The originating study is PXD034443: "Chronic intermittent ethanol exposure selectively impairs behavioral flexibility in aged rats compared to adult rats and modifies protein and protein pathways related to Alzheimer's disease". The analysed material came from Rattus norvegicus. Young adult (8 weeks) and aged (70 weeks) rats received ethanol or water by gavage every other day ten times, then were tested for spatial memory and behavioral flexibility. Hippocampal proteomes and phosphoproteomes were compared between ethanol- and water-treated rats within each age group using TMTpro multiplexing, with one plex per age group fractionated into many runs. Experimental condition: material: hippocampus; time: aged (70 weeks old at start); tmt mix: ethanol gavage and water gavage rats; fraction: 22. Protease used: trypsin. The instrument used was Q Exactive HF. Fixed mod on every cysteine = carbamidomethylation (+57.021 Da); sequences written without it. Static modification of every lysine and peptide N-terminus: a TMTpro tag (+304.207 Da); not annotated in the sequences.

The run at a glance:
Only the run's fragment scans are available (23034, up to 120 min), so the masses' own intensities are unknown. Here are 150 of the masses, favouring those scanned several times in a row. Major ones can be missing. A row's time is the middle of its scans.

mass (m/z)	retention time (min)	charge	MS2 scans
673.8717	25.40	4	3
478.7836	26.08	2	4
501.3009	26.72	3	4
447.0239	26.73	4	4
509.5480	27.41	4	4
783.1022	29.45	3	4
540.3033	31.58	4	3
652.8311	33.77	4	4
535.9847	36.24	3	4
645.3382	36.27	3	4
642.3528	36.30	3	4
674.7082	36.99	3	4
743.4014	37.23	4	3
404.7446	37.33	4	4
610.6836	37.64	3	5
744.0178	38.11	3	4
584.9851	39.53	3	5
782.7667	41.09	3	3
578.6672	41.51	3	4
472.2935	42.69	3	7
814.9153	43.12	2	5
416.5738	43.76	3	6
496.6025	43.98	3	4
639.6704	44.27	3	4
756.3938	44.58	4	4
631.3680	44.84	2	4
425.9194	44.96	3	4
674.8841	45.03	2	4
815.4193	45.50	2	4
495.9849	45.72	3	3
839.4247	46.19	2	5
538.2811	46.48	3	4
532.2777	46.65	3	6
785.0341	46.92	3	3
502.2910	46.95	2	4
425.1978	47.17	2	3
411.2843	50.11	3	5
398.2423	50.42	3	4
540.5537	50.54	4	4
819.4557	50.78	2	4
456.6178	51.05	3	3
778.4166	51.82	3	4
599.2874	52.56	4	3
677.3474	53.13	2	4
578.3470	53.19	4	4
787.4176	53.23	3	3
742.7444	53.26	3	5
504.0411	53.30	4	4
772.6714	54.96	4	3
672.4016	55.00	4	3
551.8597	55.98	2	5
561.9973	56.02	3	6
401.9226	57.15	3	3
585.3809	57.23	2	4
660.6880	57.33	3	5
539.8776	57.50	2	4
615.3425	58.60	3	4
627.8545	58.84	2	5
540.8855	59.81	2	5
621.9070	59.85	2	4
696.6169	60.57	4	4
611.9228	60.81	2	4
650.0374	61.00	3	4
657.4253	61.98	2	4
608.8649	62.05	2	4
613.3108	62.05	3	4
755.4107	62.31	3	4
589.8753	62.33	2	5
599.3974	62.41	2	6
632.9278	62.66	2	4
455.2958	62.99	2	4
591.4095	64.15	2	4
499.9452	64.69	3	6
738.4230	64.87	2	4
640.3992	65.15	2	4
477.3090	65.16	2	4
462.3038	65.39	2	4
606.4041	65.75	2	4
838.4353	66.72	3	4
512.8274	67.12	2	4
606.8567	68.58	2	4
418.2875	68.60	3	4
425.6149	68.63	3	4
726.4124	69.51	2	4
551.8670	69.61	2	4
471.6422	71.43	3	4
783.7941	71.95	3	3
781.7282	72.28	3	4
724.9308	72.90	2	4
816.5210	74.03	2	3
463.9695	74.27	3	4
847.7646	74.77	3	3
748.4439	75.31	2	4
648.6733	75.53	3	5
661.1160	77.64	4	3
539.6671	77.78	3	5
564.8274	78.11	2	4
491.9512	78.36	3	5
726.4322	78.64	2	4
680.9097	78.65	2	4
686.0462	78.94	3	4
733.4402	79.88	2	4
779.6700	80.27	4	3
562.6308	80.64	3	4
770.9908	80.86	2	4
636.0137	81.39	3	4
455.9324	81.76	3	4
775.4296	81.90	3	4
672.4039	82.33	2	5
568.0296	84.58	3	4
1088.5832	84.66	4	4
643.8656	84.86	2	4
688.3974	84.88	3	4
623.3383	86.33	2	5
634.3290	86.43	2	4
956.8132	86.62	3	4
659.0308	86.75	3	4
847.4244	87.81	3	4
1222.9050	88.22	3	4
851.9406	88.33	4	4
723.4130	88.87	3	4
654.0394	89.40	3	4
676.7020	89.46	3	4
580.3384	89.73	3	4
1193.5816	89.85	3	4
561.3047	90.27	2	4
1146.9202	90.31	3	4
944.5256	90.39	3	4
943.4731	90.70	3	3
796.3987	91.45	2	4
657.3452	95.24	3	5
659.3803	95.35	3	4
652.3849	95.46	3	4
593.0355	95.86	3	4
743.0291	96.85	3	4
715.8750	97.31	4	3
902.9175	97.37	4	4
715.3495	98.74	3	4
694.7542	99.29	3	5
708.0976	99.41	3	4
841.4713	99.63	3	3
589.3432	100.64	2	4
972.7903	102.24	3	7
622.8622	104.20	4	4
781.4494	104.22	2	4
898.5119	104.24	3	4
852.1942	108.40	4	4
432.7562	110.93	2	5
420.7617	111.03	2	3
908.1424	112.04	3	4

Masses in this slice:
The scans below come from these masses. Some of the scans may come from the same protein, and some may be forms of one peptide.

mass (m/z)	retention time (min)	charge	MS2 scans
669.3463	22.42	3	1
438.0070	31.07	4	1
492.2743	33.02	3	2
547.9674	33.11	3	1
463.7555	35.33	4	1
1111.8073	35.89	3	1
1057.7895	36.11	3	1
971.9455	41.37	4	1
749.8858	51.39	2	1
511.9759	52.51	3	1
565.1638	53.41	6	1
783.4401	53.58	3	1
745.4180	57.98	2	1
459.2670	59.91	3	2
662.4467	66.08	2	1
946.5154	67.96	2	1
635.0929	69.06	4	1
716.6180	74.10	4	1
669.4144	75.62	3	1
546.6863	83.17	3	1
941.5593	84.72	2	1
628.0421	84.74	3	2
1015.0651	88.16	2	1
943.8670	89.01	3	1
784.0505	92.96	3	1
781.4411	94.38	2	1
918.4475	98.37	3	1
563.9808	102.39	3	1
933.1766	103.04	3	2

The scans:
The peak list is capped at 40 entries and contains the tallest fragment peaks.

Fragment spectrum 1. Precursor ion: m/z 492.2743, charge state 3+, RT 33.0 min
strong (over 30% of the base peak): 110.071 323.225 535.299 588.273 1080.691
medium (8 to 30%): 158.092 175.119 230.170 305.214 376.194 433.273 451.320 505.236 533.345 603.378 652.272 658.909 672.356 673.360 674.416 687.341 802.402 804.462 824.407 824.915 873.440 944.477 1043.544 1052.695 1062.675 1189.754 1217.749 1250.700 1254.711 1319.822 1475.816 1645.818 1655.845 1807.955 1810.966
Marked peaks: y1 (175.12) | y5 (535.30) | y6 (672.36) | b1 (433.27) | b3 (603.38) | b4 (674.42) | y1-NH3 (158.09) | imm. H (110.07) | cleaved tag (305.21)
Potential peptides:
#1 QVAAEHGFGVR | 99%
From: Neuroendocrine convertase 2 (Pcsk2, P28841)

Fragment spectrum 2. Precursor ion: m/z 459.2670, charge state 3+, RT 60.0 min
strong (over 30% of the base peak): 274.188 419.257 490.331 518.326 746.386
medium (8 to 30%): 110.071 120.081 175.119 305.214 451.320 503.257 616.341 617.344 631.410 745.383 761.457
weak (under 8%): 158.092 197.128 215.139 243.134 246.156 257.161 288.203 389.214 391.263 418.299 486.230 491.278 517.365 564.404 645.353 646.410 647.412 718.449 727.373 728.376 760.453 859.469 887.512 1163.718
Marked peaks: y1 (175.12) | y2 (274.19) | y3 (389.21) | y4 (503.26) | y5 (616.34) | y6 (745.38) | b1 (419.26) | b2 (518.33) | b3 (631.41) | b4 (760.45) | y1-NH3 (158.09) | y2-NH3 (257.16) | y4-NH3 (486.23) | y6-H2O (727.37) | a1 (391.26) | a2 (490.33) | LE-CO internal (215.14) | LE internal (243.13) | cleaved tag (305.21)
Potential peptides:
#1 NVLELNDVR | 99%
From: protein-tyrosine-phosphatase (Ptprd, A0ABK0LD14)

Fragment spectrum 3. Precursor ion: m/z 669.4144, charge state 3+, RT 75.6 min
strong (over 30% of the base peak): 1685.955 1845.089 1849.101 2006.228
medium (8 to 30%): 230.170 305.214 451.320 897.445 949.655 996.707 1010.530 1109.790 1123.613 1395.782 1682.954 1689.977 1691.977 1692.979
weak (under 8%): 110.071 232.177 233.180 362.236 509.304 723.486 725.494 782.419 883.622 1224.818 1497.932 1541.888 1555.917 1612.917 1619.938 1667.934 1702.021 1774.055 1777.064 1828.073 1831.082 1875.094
Marked peaks: y1 (451.32) | y2 (883.62) | y3 (996.71) | y4 (1109.79) | y5 (1224.82) | y7 (1497.93) | b1 (362.24) | b2 (509.30) | b4 (782.42) | b5 (897.45) | b6 (1010.53) | b7 (1123.61) | b8 (1555.92) | parent (2006.23) | cleaved tag (305.21)
Potential peptides:
#1 GFCIDILKK | 99%
From: Glutamate receptor ionotropic, NMDA 2A (Grin2a, Q00959) (or a close relative)

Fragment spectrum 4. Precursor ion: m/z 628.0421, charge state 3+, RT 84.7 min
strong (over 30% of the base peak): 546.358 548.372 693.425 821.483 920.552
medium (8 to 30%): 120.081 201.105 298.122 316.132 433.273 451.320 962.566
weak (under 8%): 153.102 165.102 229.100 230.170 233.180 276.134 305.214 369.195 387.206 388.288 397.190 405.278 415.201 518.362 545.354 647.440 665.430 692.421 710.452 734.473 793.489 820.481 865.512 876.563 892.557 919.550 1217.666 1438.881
Marked peaks: y1 (451.32) | y2 (548.37) | y3 (647.44) | y4 (734.47) | y5 (865.51) | y6 (962.57) | b1 (433.27) | b2 (546.36) | b3 (693.43) | b4 (821.48) | b5 (920.55) | b8-H2O (1217.67) | a1 (405.28) | a2 (518.36) | a3 (665.43) | a4 (793.49) | a5 (892.56) | PM-CO internal (201.11) | PM internal (229.10) | FQ internal (276.13) | PMS-H2O internal (298.12) | PMS internal (316.13) | VPMS internal (415.20) | imm. F (120.08) | cleaved tag (305.21)
Potential peptides:
#1 QLFQVPMSVPK | 99%
From: Glutathione S-transferase kappa 1 (Gstk1, P24473)

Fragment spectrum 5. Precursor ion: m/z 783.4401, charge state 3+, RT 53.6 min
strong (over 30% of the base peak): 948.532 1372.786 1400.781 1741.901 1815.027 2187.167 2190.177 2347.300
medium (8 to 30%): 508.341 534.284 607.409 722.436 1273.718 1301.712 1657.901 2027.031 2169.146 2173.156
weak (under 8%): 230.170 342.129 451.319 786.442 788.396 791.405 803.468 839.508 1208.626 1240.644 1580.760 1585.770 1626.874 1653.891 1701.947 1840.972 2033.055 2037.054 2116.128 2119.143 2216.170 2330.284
Marked peaks: y1 (451.32) | y2 (508.34) | y3 (607.41) | y4 (722.44) | y6 (948.53) | y13 (1701.95) | y14 (1815.03) | b2 (534.28) | b4 (803.47) | b9 (1301.71) | b10 (1400.78) | b12 (1626.87) | b13 (1741.90) | b14 (1840.97) | b4-NH3 (786.44) | a9 (1273.72) | a10 (1372.79) | PED internal (342.13)
Potential peptides:
#1 NDIRPLSNSVPEDVGK | 99%
From: Small glutamine-rich tetratricopeptide repeat-containing protein beta (Sgtb, Q80W98)

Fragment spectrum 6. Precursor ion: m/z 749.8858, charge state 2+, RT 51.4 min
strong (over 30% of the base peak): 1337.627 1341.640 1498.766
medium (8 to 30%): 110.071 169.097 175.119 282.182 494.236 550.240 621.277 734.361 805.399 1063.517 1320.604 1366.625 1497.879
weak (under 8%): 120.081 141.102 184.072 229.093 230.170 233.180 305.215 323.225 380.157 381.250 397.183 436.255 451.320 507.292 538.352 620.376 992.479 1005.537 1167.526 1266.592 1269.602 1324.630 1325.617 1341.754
Marked peaks: y1 (175.12) | y4 (494.24) | y8 (992.48) | y9 (1063.52) | b1 (436.26) | b2 (507.29) | b3 (620.38) | b6 (1005.54) | parent (1498.77) | imm. F (120.08) | cleaved tag (305.22)
Potential peptides:
#1 MALQQEGFDR | 90%
From: Neuroendocrine convertase 2 (Pcsk2, P28841)

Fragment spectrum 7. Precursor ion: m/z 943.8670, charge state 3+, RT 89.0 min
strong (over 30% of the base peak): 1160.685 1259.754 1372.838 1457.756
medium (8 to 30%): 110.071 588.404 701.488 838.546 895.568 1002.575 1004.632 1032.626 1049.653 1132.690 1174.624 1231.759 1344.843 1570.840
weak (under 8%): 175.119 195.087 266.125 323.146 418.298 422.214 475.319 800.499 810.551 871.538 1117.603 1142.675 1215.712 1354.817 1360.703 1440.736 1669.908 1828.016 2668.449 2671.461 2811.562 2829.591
Marked peaks: y1 (175.12) | y7 (800.50) | y8 (871.54) | y9 (1002.58) | y10 (1117.60) | y11 (1174.62) | y12 (1360.70) | y13 (1457.76) | y14 (1570.84) | y15 (1669.91) | b1 (418.30) | b2 (475.32) | b3 (588.40) | b4 (701.49) | b5 (838.55) | b6 (895.57) | b7 (1032.63) | b8 (1160.69) | b9 (1259.75) | b10 (1372.84) | b14 (1828.02) | y13-NH3 (1440.74) | b8-H2O (1142.68) | b10-H2O (1354.82) | a5 (810.55) | a7 (1004.63) | a8 (1132.69) | a9 (1231.76) | a10 (1344.84) | parent (2829.59) | HG internal (195.09) | HQ internal (266.13) | GHQ internal (323.15) | GHQV internal (422.21) | imm. H (110.07)
Potential peptides:
#1 IGLIHGHQVIPWGDMASLALLQR | 99%
From: Vacuolar protein sorting-associated protein 29 (Vps29, B2RZ78)

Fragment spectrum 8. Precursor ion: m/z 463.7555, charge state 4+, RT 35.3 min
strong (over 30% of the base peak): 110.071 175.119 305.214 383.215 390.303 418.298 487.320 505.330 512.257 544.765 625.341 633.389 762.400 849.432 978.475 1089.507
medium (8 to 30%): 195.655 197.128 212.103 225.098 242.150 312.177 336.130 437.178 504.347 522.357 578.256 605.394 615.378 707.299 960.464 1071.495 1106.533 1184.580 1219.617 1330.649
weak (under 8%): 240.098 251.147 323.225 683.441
Marked peaks: y1 (175.12) | y2 (312.18) | y3 (383.22) | y4 (512.26) | y5 (625.34) | y6 (762.40) | y7 (849.43) | y8 (978.48) | y9 (1106.53) | y10 (1219.62) | b1 (418.30) | b2 (505.33) | b3 (633.39) | y8-H2O (960.46) | y9-NH3 (1089.51) | y9-H2O++ (544.77) | y11-NH3 (1330.65) | b2-H2O (487.32) | b3-H2O (615.38) | a1 (390.30) | a3 (605.39) | SH internal (225.10) | QL internal (242.15) | imm. H (110.07) | cleaved tag (305.21)
Potential peptides:
#1 LSQLQESHLEAHR | 99%
From: Epidermal growth factor receptor substrate 15-like 1 (Eps15l1, A0A8I6A726)

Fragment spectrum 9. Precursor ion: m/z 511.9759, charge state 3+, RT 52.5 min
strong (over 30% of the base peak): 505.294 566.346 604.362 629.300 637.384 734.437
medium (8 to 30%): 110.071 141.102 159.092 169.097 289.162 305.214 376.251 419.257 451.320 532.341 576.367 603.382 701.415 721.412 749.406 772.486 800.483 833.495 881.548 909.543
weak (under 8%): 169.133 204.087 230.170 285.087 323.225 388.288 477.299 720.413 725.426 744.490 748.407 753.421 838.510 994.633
Marked peaks: y1 (451.32) | y2 (566.35) | y3 (637.38) | y4 (734.44) | b1 (376.25) | b2 (505.29) | b3 (604.36) | b4 (701.42) | b5 (800.48) | a2 (477.30) | a3 (576.37) | a5 (772.49) | PA-CO internal (141.10) | PA internal (169.10) | cleaved tag (305.21)
Potential peptides:
#1 AEVPVPADK | 99%
From: Angel homolog 2 (Angel2, F1LT13)

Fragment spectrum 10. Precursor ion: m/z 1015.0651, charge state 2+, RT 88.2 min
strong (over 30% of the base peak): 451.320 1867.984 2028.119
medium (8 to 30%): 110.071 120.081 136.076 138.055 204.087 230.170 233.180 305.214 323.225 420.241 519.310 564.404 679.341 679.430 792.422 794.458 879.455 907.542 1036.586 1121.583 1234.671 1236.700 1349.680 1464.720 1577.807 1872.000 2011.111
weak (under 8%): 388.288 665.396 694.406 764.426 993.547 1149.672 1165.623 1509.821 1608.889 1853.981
Marked peaks: y1 (451.32) | y2 (564.40) | y3 (679.43) | y4 (794.46) | y5 (907.54) | y6 (1036.59) | y7 (1149.67) | y8 (1236.70) | y10 (1509.82) | y11 (1608.89) | b1 (420.24) | b2 (519.31) | b3 (679.34) | b4 (792.42) | b5 (879.46) | b7 (1121.58) | b8 (1234.67) | b10 (1464.72) | b11 (1577.81) | a4 (764.43) | parent (2028.12) | cleaved tag (305.21)
Potential peptides:
#1 DVCISLEIDDLK via the M+1 peak | 99%
From: Eukaryotic translation initiation factor 3 subunit J (Eif3j, A0JPM9)

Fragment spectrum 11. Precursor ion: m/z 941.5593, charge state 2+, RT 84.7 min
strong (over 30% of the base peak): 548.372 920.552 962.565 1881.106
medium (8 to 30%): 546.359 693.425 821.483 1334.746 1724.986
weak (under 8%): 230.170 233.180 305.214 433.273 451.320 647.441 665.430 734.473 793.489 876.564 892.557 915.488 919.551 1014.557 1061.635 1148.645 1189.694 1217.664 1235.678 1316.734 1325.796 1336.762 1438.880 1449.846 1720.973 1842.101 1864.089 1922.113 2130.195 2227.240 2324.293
The same neutral mass as scan 4, in a different charge state and at about the same time. Shared peaks include scan 4's b3, b4, b5, y1, y2, y3, y4 and y6.
Marked peaks: y1 (451.32) | y2 (548.37) | y3 (647.44) | y4 (734.47) | y6 (962.57) | y7 (1061.64) | y8 (1189.69) | y9 (1336.76) | y10 (1449.85) | b1 (433.27) | b2 (546.36) | b3 (693.43) | b4 (821.48) | b5 (920.55) | b7 (1148.65) | b8 (1235.68) | b9 (1334.75) | b8-H2O (1217.66) | b9-H2O (1316.73) | a3 (665.43) | a4 (793.49) | a5 (892.56) | cleaved tag (305.21)
Potential peptides:
#1 QLFQVPMSVPK | 99%
From: Glutathione S-transferase kappa 1 (Gstk1, P24473)

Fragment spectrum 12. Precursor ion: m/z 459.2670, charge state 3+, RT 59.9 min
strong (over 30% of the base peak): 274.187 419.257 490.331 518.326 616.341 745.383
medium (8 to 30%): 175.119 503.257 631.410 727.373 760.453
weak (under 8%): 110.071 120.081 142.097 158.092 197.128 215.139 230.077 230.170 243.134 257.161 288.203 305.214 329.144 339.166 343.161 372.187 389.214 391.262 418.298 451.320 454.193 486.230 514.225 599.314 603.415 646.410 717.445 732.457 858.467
The same precursor as scan 2 and at about the same time. The peaks in common include scan 2's b3, b4, y1, y2, y3, y4, y5 and y6.
Marked peaks: y1 (175.12) | y2 (274.19) | y3 (389.21) | y4 (503.26) | y5 (616.34) | y6 (745.38) | y7 (858.47) | b1 (419.26) | b2 (518.33) | b3 (631.41) | b4 (760.45) | y1-NH3 (158.09) | y2-NH3 (257.16) | y3-NH3 (372.19) | y4-NH3 (486.23) | y5-NH3 (599.31) | y6-H2O (727.37) | a1 (391.26) | a2 (490.33) | a3 (603.42) | a4 (732.46) | LE-CO internal (215.14) | ND internal (230.08) | LE internal (243.13) | NDV internal (329.14) | LND internal (343.16) | cleaved tag (305.21)
Potential peptides:
#1 NVLELNDVR | 99%
From: protein-tyrosine-phosphatase (Ptprd, A0ABK0LD14)

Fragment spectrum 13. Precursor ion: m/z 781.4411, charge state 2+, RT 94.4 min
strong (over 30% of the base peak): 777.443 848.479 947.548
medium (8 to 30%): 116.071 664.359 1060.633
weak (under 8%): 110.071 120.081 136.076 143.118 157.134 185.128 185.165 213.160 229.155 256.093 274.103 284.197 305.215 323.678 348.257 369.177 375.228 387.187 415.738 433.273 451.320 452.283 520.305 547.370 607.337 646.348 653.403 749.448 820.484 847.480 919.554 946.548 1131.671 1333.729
Marked peaks: y1 (116.07) | y2 (229.16) | b1 (433.27) | b2 (520.31) | b3 (607.34) | b4 (664.36) | b5 (777.44) | b6 (848.48) | b7 (947.55) | b8 (1060.63) | b9 (1131.67) | b11 (1333.73) | b4-H2O (646.35) | a5 (749.45) | a6 (820.48) | a7 (919.55) | LA-CO internal (157.13) | LA internal (185.13) | VI-CO internal (185.17) | VI internal (213.16) | ASD-H2O internal (256.09) | ASD internal (274.10) | LAV internal (284.20) | IASD internal (387.19) | cleaved tag (305.22)
Potential peptides:
#1 QSSGLAVIASDLP | 99%
From: Glutamate receptor 4 (Gria4, P19493)

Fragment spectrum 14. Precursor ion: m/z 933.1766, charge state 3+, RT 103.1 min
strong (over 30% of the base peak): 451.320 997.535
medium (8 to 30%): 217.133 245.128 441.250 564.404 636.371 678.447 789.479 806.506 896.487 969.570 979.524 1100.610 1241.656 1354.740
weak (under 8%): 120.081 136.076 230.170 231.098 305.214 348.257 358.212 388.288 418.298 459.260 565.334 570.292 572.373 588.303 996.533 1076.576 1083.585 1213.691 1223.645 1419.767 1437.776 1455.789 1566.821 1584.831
Marked peaks: y1 (451.32) | y2 (564.40) | y3 (678.45) | y4 (806.51) | y5 (969.57) | y6 (1100.61) | y7 (1213.69) | b1 (418.30) | b2 (565.33) | b3 (636.37) | b5 (896.49) | b6 (997.54) | b8 (1241.66) | b9 (1354.74) | b10 (1455.79) | b11 (1584.83) | y4-NH3 (789.48) | y6-NH3 (1083.59) | b3-CH4SO (572.37) | b6-H2O (979.52) | b7-H2O (1076.58) | b8-H2O (1223.65) | b10-H2O (1437.78) | b11-H2O (1566.82) | PF-CO internal (217.13) | TE internal (231.10) | PF internal (245.13) | PFL internal (358.21) | TPFL internal (459.26) | PFLTE internal (588.30) | imm. F (120.08) | imm. Y (136.08) | cleaved tag (305.21)
Potential peptides:
#1 LM(ox)APYTPFLTELMYQNLK | 99%
From: Isoleucine--tRNA ligase, cytoplasmic (Iars1, F1LS86)

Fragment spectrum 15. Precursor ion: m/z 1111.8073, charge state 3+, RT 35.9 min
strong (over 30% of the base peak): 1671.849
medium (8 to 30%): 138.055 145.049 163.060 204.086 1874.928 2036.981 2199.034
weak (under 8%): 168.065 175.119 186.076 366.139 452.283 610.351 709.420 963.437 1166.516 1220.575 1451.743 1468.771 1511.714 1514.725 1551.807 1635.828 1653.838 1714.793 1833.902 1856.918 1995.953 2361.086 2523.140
Marked peaks: y1 (175.12) | b1 (452.28) | b3 (610.35) | b4 (709.42) | HexNAc fragment (138.06) | HexNAc-2H2O (168.07) | HexNAc-H2O (186.08) | HexNAc (204.09) | HexHexNAc (366.14) | Y0 (1468.77) | Y1 (1671.85) | Y2 (1874.93) | Y3 (2036.98) | Y4 (2199.03) | Y5 (2361.09)
Potential peptides:
#1 FGTVPN(HexNAc2Hex9)GSTER | 90%
From: Glutamate receptor ionotropic, NMDA 2A (Grin2a, Q00959) (or a close relative)

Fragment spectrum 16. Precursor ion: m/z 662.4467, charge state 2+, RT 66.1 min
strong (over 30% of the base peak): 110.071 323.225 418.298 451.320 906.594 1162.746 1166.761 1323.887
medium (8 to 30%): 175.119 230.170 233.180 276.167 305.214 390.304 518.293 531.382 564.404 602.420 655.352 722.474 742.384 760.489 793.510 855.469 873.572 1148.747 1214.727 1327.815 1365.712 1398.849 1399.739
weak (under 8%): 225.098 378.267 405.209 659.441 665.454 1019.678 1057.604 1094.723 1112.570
Marked peaks: y1 (451.32) | y2 (564.40) | y3 (665.45) | y4 (722.47) | y5 (793.51) | y6 (906.59) | b1 (418.30) | b2 (531.38) | b3 (602.42) | b4 (659.44) | b5 (760.49) | b6 (873.57) | a1 (390.30) | parent (1323.89) | cleaved tag (305.21)
Potential peptides:
#1 ILAGTIK | 99%
From: Isoleucine--tRNA ligase, cytoplasmic (Iars1, F1LS86)

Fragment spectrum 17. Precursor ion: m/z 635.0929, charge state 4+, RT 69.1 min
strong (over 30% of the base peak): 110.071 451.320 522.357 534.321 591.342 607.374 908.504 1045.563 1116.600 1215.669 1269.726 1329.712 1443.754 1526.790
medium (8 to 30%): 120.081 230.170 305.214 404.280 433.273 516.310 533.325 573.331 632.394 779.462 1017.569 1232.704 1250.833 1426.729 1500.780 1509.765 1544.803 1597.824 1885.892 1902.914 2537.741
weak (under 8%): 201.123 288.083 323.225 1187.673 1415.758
Marked peaks: y1 (451.32) | y2 (522.36) | b1 (404.28) | b2 (533.33) | b3 (632.39) | b4 (779.46) | b5 (908.50) | b6 (1045.56) | b7 (1116.60) | b8 (1215.67) | b9 (1329.71) | b10 (1443.75) | b11 (1544.80) | b15 (1902.91) | b10-NH3 (1426.73) | b11-H2O (1526.79) | b12-H2O (1597.82) | b15-NH3 (1885.89) | a6 (1017.57) | a8 (1187.67) | a10 (1415.76) | GDD internal (288.08) | imm. H (110.07) | imm. F (120.08) | cleaved tag (305.21)
Potential peptides:
#1 VEVFEHAVNNTAGDDLAK | 99%
From: Serine/threonine-protein kinase mTOR (Mtor, P42346)

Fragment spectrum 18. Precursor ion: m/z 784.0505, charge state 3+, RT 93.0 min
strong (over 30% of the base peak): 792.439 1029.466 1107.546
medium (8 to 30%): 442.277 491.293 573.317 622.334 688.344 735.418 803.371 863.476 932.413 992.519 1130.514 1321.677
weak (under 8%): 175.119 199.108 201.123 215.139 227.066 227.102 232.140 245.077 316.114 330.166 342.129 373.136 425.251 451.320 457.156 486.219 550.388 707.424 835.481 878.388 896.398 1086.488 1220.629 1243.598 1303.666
Marked peaks: y1 (175.12) | y2 (232.14) | y4 (442.28) | y5 (573.32) | y6 (688.34) | y7 (803.37) | y8 (932.41) | y9 (1029.47) | y10 (1130.51) | y11 (1243.60) | b1 (491.29) | b2 (622.33) | b3 (735.42) | b4 (792.44) | b5 (863.48) | b6 (992.52) | b7 (1107.55) | b8 (1220.63) | b9 (1321.68) | y4-NH3 (425.25) | b9-H2O (1303.67) | a3 (707.42) | a5 (835.48) | TP internal (199.11) | LT internal (215.14) | ED-H2O internal (227.07) | PE internal (227.10) | ED internal (245.08) | AED internal (316.11) | DLT internal (330.17) | PED internal (342.13) | GAED internal (373.14) | PEDD internal (457.16)
Potential peptides:
#1 WMLGAEDLTPEDDMPIGR | 99%
From: protein-tyrosine-phosphatase (Ptprd, A0ABK0LD14)

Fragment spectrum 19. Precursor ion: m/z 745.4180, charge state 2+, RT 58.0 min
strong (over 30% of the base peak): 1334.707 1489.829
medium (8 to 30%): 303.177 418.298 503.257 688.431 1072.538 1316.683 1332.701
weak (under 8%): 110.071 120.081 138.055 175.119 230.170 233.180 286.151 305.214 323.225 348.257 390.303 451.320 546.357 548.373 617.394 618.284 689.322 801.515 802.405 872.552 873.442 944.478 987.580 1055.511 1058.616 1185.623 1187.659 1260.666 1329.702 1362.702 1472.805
Marked peaks: y1 (175.12) | y2 (303.18) | y4 (503.26) | y5 (618.28) | y6 (689.32) | y7 (802.41) | y8 (873.44) | y9 (944.48) | y10 (1072.54) | b1 (418.30) | b2 (546.36) | b3 (617.39) | b4 (688.43) | b5 (801.52) | b6 (872.55) | b7 (987.58) | b8 (1058.62) | b9 (1187.66) | y2-NH3 (286.15) | y10-NH3 (1055.51) | a1 (390.30) | parent (1489.83) | cleaved tag (305.21)
Potential peptides:
#1 LQAAIADAEQR | 99%
From: Keratin, type II cytoskeletal 6A (KRT6A, P02538, Homo sapiens) (or a close relative), a common contaminant

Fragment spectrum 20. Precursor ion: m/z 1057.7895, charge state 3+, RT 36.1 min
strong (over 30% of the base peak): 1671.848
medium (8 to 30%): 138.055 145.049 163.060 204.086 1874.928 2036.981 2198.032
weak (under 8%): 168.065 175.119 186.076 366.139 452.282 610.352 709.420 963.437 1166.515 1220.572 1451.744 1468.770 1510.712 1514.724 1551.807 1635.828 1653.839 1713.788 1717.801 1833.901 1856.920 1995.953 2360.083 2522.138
Marked peaks: y1 (175.12) | b1 (452.28) | b3 (610.35) | b4 (709.42) | HexNAc fragment (138.06) | HexNAc-2H2O (168.07) | HexNAc-H2O (186.08) | HexNAc (204.09) | HexHexNAc (366.14) | Y0 (1468.77) | Y1 (1671.85) | Y2 (1874.93) | Y3 (2036.98)
Potential peptides:
#1 FGTVPN(HexNAc2Hex8)GSTER | 90%
From: Glutamate receptor ionotropic, NMDA 2A (Grin2a, Q00959) (or a close relative)

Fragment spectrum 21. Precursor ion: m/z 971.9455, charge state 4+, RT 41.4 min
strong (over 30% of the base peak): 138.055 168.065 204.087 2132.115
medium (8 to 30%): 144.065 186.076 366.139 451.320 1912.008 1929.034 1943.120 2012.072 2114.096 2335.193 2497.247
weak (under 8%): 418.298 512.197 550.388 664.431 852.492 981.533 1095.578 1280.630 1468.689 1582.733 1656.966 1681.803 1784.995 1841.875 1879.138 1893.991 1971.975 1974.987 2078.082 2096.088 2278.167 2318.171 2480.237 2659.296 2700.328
Marked peaks: y1 (451.32) | y2 (550.39) | y3 (664.43) | y5 (852.49) | y6 (981.53) | y7 (1095.58) | b1 (418.30) | HexNAc fragment (138.06) | HexNAc fragment (144.07) | HexNAc-2H2O (168.07) | HexNAc-H2O (186.08) | HexNAc (204.09) | HexHexNAc (366.14) | HexHexNAcFuc (512.20) | Y0 (1929.03) | Y1 (2132.12) | Y1+Fuc (2278.17) | Y2 (2335.19) | Y3 (2497.25) | Y4 (2659.30)
Potential peptides:
#1 INNSTNEGMNVK with an N-glycan of about 1956 Da, composition not settled | 90%
From: Glutamate receptor ionotropic, NMDA 2A (Grin2a, Q00959)

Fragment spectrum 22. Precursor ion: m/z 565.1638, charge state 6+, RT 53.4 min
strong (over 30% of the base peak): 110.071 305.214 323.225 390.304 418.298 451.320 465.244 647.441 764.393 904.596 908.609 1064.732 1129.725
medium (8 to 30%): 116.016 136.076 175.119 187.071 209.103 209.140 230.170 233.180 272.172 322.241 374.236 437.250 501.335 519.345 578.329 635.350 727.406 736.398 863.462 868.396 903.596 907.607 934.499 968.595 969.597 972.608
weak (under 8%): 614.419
Marked peaks: none
Potential peptides: unknown

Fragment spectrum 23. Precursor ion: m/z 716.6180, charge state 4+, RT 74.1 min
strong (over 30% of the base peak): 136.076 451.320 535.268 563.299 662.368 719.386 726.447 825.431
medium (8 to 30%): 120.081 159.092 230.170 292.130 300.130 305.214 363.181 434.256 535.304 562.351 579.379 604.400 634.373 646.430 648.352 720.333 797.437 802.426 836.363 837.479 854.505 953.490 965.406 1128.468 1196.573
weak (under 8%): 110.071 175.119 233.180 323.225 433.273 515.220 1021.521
Marked peaks: y1 (451.32) | y2 (579.38) | y3 (726.45) | y4 (854.51) | b1 (434.26) | b2 (563.30) | b3 (662.37) | b4 (825.43) | b5 (953.49) | b7 (1196.57) | y2-NH3 (562.35) | y4-NH3 (837.48) | a2 (535.30) | a3 (634.37) | a4 (797.44) | YQ internal (292.13) | NNA internal (300.13) | imm. F (120.08) | imm. Y (136.08) | imm. W (159.09) | cleaved tag (305.21)
Potential peptides:
#1 EEVYQQDWSQNNALQFQK | 99%
From: Glutamate receptor ionotropic, NMDA 2A (Grin2a, Q00959)

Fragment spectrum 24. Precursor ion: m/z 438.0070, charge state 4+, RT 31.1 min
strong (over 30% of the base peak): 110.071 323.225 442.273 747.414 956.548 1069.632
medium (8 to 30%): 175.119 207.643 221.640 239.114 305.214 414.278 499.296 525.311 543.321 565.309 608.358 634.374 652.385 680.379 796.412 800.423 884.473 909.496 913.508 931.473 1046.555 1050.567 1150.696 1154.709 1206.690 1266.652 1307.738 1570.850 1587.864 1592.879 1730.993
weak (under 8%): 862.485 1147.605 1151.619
Marked peaks: none
Potential peptides: no reliable match

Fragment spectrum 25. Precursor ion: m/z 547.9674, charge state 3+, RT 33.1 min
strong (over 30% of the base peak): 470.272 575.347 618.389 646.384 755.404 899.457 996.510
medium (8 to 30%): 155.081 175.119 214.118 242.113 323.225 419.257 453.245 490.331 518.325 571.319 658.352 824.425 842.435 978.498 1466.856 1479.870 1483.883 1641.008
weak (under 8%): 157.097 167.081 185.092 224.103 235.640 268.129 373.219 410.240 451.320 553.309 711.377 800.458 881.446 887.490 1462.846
Marked peaks: y1 (175.12) | y3 (373.22) | y4 (470.27) | y4++ (235.64) | y5 (571.32) | y6 (658.35) | y7 (755.40) | y8 (842.44) | y9 (899.46) | y10 (996.51) | b2 (419.26) | b3 (518.33) | b4 (575.35) | b5 (646.38) | b7 (800.46) | b8 (887.49) | y4-NH3 (453.25) | y5-H2O (553.31) | y8-H2O (824.43) | y9-H2O (881.45) | y10-H2O (978.50) | a3 (490.33) | a5 (618.39) | PG internal (155.08) | GV internal (157.10) | SP-H2O internal (167.08) | SP internal (185.09) | GVG internal (214.12) | PGS-H2O internal (224.10) | PGS internal (242.11)
Potential peptides:
#1 GGVGAPGSPSTPPTR | 99%
From: Protein phosphatase 1H (Ppm1h, Q5M821)

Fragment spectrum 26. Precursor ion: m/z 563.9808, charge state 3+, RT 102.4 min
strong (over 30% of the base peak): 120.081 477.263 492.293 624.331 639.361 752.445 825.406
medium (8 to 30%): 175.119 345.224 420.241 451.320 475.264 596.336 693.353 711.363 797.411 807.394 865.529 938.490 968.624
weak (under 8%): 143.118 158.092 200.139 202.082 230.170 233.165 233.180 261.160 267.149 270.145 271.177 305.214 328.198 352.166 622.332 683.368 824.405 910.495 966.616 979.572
Marked peaks: y1 (175.12) | y3 (345.22) | y4 (492.29) | y5 (639.36) | y6 (752.45) | y7 (865.53) | y8 (979.57) | b1 (420.24) | b2 (477.26) | b3 (624.33) | b4 (711.36) | b5 (825.41) | b6 (938.49) | y1-NH3 (158.09) | y2-NH3 (271.18) | y3-NH3 (328.20) | y4-NH3 (475.26) | y5-NH3 (622.33) | b4-H2O (693.35) | b5-H2O (807.39) | a3 (596.34) | a4 (683.37) | a5 (797.41) | a6 (910.50) | SN internal (202.08) | LF-CO internal (233.17) | LF internal (261.16) | FFG internal (352.17) | imm. F (120.08) | cleaved tag (305.21)
Potential peptides:
#1 N(deam)GFSNILFFGLR | 99%
From: Mitochondrial nicotinamide adenine dinucleotide transporter SLC25A51 (Slc25a51, Q52KK3)

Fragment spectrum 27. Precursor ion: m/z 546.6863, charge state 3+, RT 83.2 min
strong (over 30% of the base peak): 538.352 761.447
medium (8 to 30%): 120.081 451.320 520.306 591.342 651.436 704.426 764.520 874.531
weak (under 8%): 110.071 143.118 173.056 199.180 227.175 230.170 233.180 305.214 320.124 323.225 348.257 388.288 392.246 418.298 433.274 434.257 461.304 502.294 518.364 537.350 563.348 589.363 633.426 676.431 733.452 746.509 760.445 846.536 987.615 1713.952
Marked peaks: y1 (451.32) | y2 (538.35) | y3 (651.44) | y4 (764.52) | b1 (392.25) | b2 (520.31) | b3 (591.34) | b4 (704.43) | b5 (761.45) | b6 (874.53) | b7 (987.62) | y3-H2O (633.43) | y4-H2O (746.51) | b2-H2O (502.29) | a3 (563.35) | a4 (676.43) | a5 (733.45) | a6 (846.54) | IL-CO internal (199.18) | IL internal (227.18) | cleaved tag (305.21)
Potential peptides:
#1 SQALGILLSK | 99%
From: Coiled-coil domain-containing protein 141 (Ccdc141, D3ZEY0)

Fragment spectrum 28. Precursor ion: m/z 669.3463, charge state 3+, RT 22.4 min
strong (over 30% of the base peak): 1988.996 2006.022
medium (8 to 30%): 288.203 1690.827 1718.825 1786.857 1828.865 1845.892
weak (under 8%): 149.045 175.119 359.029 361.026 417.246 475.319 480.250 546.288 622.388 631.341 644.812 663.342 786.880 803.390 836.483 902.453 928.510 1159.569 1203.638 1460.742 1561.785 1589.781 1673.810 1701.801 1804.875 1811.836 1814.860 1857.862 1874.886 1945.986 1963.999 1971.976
Marked peaks: y1 (175.12) | y2 (288.20) | y3 (417.25) | y4 (546.29) | y6 (803.39) | y7++ (480.25) | y9 (1159.57) | y10++ (644.81) | b7 (1203.64) | b9 (1460.74) | b10 (1589.78) | b11 (1718.83) | b10-NH3++ (786.88) | b11-NH3 (1701.80) | a10 (1561.79) | a11 (1690.83) | parent-H2O+++ (663.34) | parent (2006.02)
Potential peptides:
#1 QREEAERQEEELR | 99%
From: Capping protein inhibiting regulator of actin dynamics (Cracd, A0ABK0LCY4)

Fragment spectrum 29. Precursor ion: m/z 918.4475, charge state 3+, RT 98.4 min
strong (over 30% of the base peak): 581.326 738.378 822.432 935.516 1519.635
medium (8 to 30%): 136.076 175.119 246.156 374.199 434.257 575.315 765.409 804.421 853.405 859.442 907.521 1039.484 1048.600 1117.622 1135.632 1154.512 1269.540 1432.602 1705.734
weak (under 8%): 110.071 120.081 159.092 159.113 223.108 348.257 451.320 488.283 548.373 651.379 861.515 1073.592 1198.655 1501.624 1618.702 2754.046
Marked peaks: y1 (175.12) | y2 (246.16) | y4 (488.28) | y5 (575.32) | y6 (738.38) | y7 (853.41) | y8 (1039.48) | y9 (1154.51) | y10 (1269.54) | y11 (1432.60) | y12 (1519.64) | y13 (1618.70) | y14 (1705.73) | b1 (434.26) | b2 (581.33) | b4 (765.41) | b5 (822.43) | b6 (935.52) | b7 (1048.60) | b8 (1135.63) | y12-H2O (1501.62) | b5-H2O (804.42) | b8-H2O (1117.62) | a6 (907.52) | imm. F (120.08) | imm. Y (136.08) | imm. W (159.09)
Potential peptides:
#1 EFPSGLISVSYDDWDYSLEAR | 99%
From: Glutamate receptor ionotropic, NMDA 2A (Grin2a, Q00959)

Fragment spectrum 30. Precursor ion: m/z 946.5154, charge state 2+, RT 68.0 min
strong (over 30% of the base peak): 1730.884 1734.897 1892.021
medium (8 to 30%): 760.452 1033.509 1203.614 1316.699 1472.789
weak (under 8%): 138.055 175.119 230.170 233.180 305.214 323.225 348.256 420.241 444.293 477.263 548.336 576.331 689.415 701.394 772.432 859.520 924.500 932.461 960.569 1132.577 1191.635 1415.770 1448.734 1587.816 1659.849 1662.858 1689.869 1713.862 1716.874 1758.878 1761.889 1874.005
Marked peaks: y1 (175.12) | y4 (444.29) | y6 (701.39) | y7 (772.43) | y8 (932.46) | y9 (1033.51) | y10 (1132.58) | y11 (1203.61) | y12 (1316.70) | y13 (1415.77) | y14 (1472.79) | b1 (420.24) | b2 (477.26) | b3 (576.33) | b4 (689.42) | b5 (760.45) | b6 (859.52) | b7 (960.57) | b9 (1191.64) | b11 (1448.73) | a3 (548.34) | parent (1892.02) | cleaved tag (305.21)
Potential peptides:
#1 DGVLAVTCAQEGVIR | 99%
From: Acyl-coenzyme A thioesterase 8 (Acot8, Q8VHK0)

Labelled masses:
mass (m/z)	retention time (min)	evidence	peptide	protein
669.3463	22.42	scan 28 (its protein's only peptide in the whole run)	QREEAERQEEELR	Cracd (rests on one peptide)
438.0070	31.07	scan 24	unknown	-
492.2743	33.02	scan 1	QVAAEHGFGVR	Pcsk2
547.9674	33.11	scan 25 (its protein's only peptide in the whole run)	GGVGAPGSPSTPPTR	Ppm1h (rests on one peptide)
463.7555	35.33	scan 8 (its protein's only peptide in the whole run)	LSQLQESHLEAHR	Eps15l1 (rests on one peptide)
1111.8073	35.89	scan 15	FGTVPN(HexNAc2Hex9)GSTER	Grin2a (or a close relative)
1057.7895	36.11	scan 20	FGTVPN(HexNAc2Hex8)GSTER	Grin2a (or a close relative)
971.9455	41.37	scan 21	INNSTNEGMNVK with an N-glycan of about 1956 Da, composition not settled	Grin2a
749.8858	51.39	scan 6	MALQQEGFDR	Pcsk2
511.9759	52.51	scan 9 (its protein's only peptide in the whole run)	AEVPVPADK	Angel2 (rests on one peptide)
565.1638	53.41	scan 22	unknown	-
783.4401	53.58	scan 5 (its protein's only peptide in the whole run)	NDIRPLSNSVPEDVGK	Sgtb (rests on one peptide)
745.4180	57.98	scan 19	LQAAIADAEQR	KRT6A of Homo sapiens (or a close relative), a contaminant
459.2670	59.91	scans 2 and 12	NVLELNDVR	Ptprd
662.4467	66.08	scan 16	ILAGTIK	Iars1
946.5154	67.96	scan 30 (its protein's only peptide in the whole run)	DGVLAVTCAQEGVIR	Acot8 (rests on one peptide)
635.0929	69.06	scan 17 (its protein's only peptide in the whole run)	VEVFEHAVNNTAGDDLAK	Mtor (rests on one peptide)
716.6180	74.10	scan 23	EEVYQQDWSQNNALQFQK	Grin2a
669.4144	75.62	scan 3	GFCIDILKK	Grin2a (or a close relative)
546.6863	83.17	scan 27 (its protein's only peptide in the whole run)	SQALGILLSK	Ccdc141 (rests on one peptide)
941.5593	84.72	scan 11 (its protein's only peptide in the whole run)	QLFQVPMSVPK	Gstk1 (rests on one peptide)
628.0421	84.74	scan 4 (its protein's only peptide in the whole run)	QLFQVPMSVPK	Gstk1 (rests on one peptide)
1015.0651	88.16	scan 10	DVCISLEIDDLK via the M+1 peak	Eif3j
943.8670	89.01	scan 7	IGLIHGHQVIPWGDMASLALLQR	Vps29
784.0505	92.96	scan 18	WMLGAEDLTPEDDMPIGR	Ptprd
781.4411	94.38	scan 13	QSSGLAVIASDLP	Gria4
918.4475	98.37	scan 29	EFPSGLISVSYDDWDYSLEAR	Grin2a
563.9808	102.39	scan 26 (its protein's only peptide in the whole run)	N(deam)GFSNILFFGLR	Slc25a51 (rests on one peptide)
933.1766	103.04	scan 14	LM(ox)APYTPFLTELMYQNLK	Iars1

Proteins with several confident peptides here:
- Scans 1 and 6: 2 peptides of Neuroendocrine convertase 2 (Pcsk2, P28841). These scans cover residues 47-57 and 96-105 of its 637 residues.
- Scans 2, 12 and 18: 2 peptides of protein-tyrosine-phosphatase (Ptprd, A0ABK0LD14). These scans cover residues 272-298 of its 1929 residues.
- Scans 3, 15, 20, 21, 23 and 29: 5 peptides of Glutamate receptor ionotropic, NMDA 2A (Grin2a, Q00959). These scans cover residues 271-291, 442-453, 458-466, 682-692 and 1264-1281 of its 1464 residues. 2 of the peptides could also come from a close relative.
- Scans 14 and 16: 2 peptides of Isoleucine--tRNA ligase, cytoplasmic (Iars1, F1LS86). These scans cover residues 59-65 and 768-785 of its 1262 residues.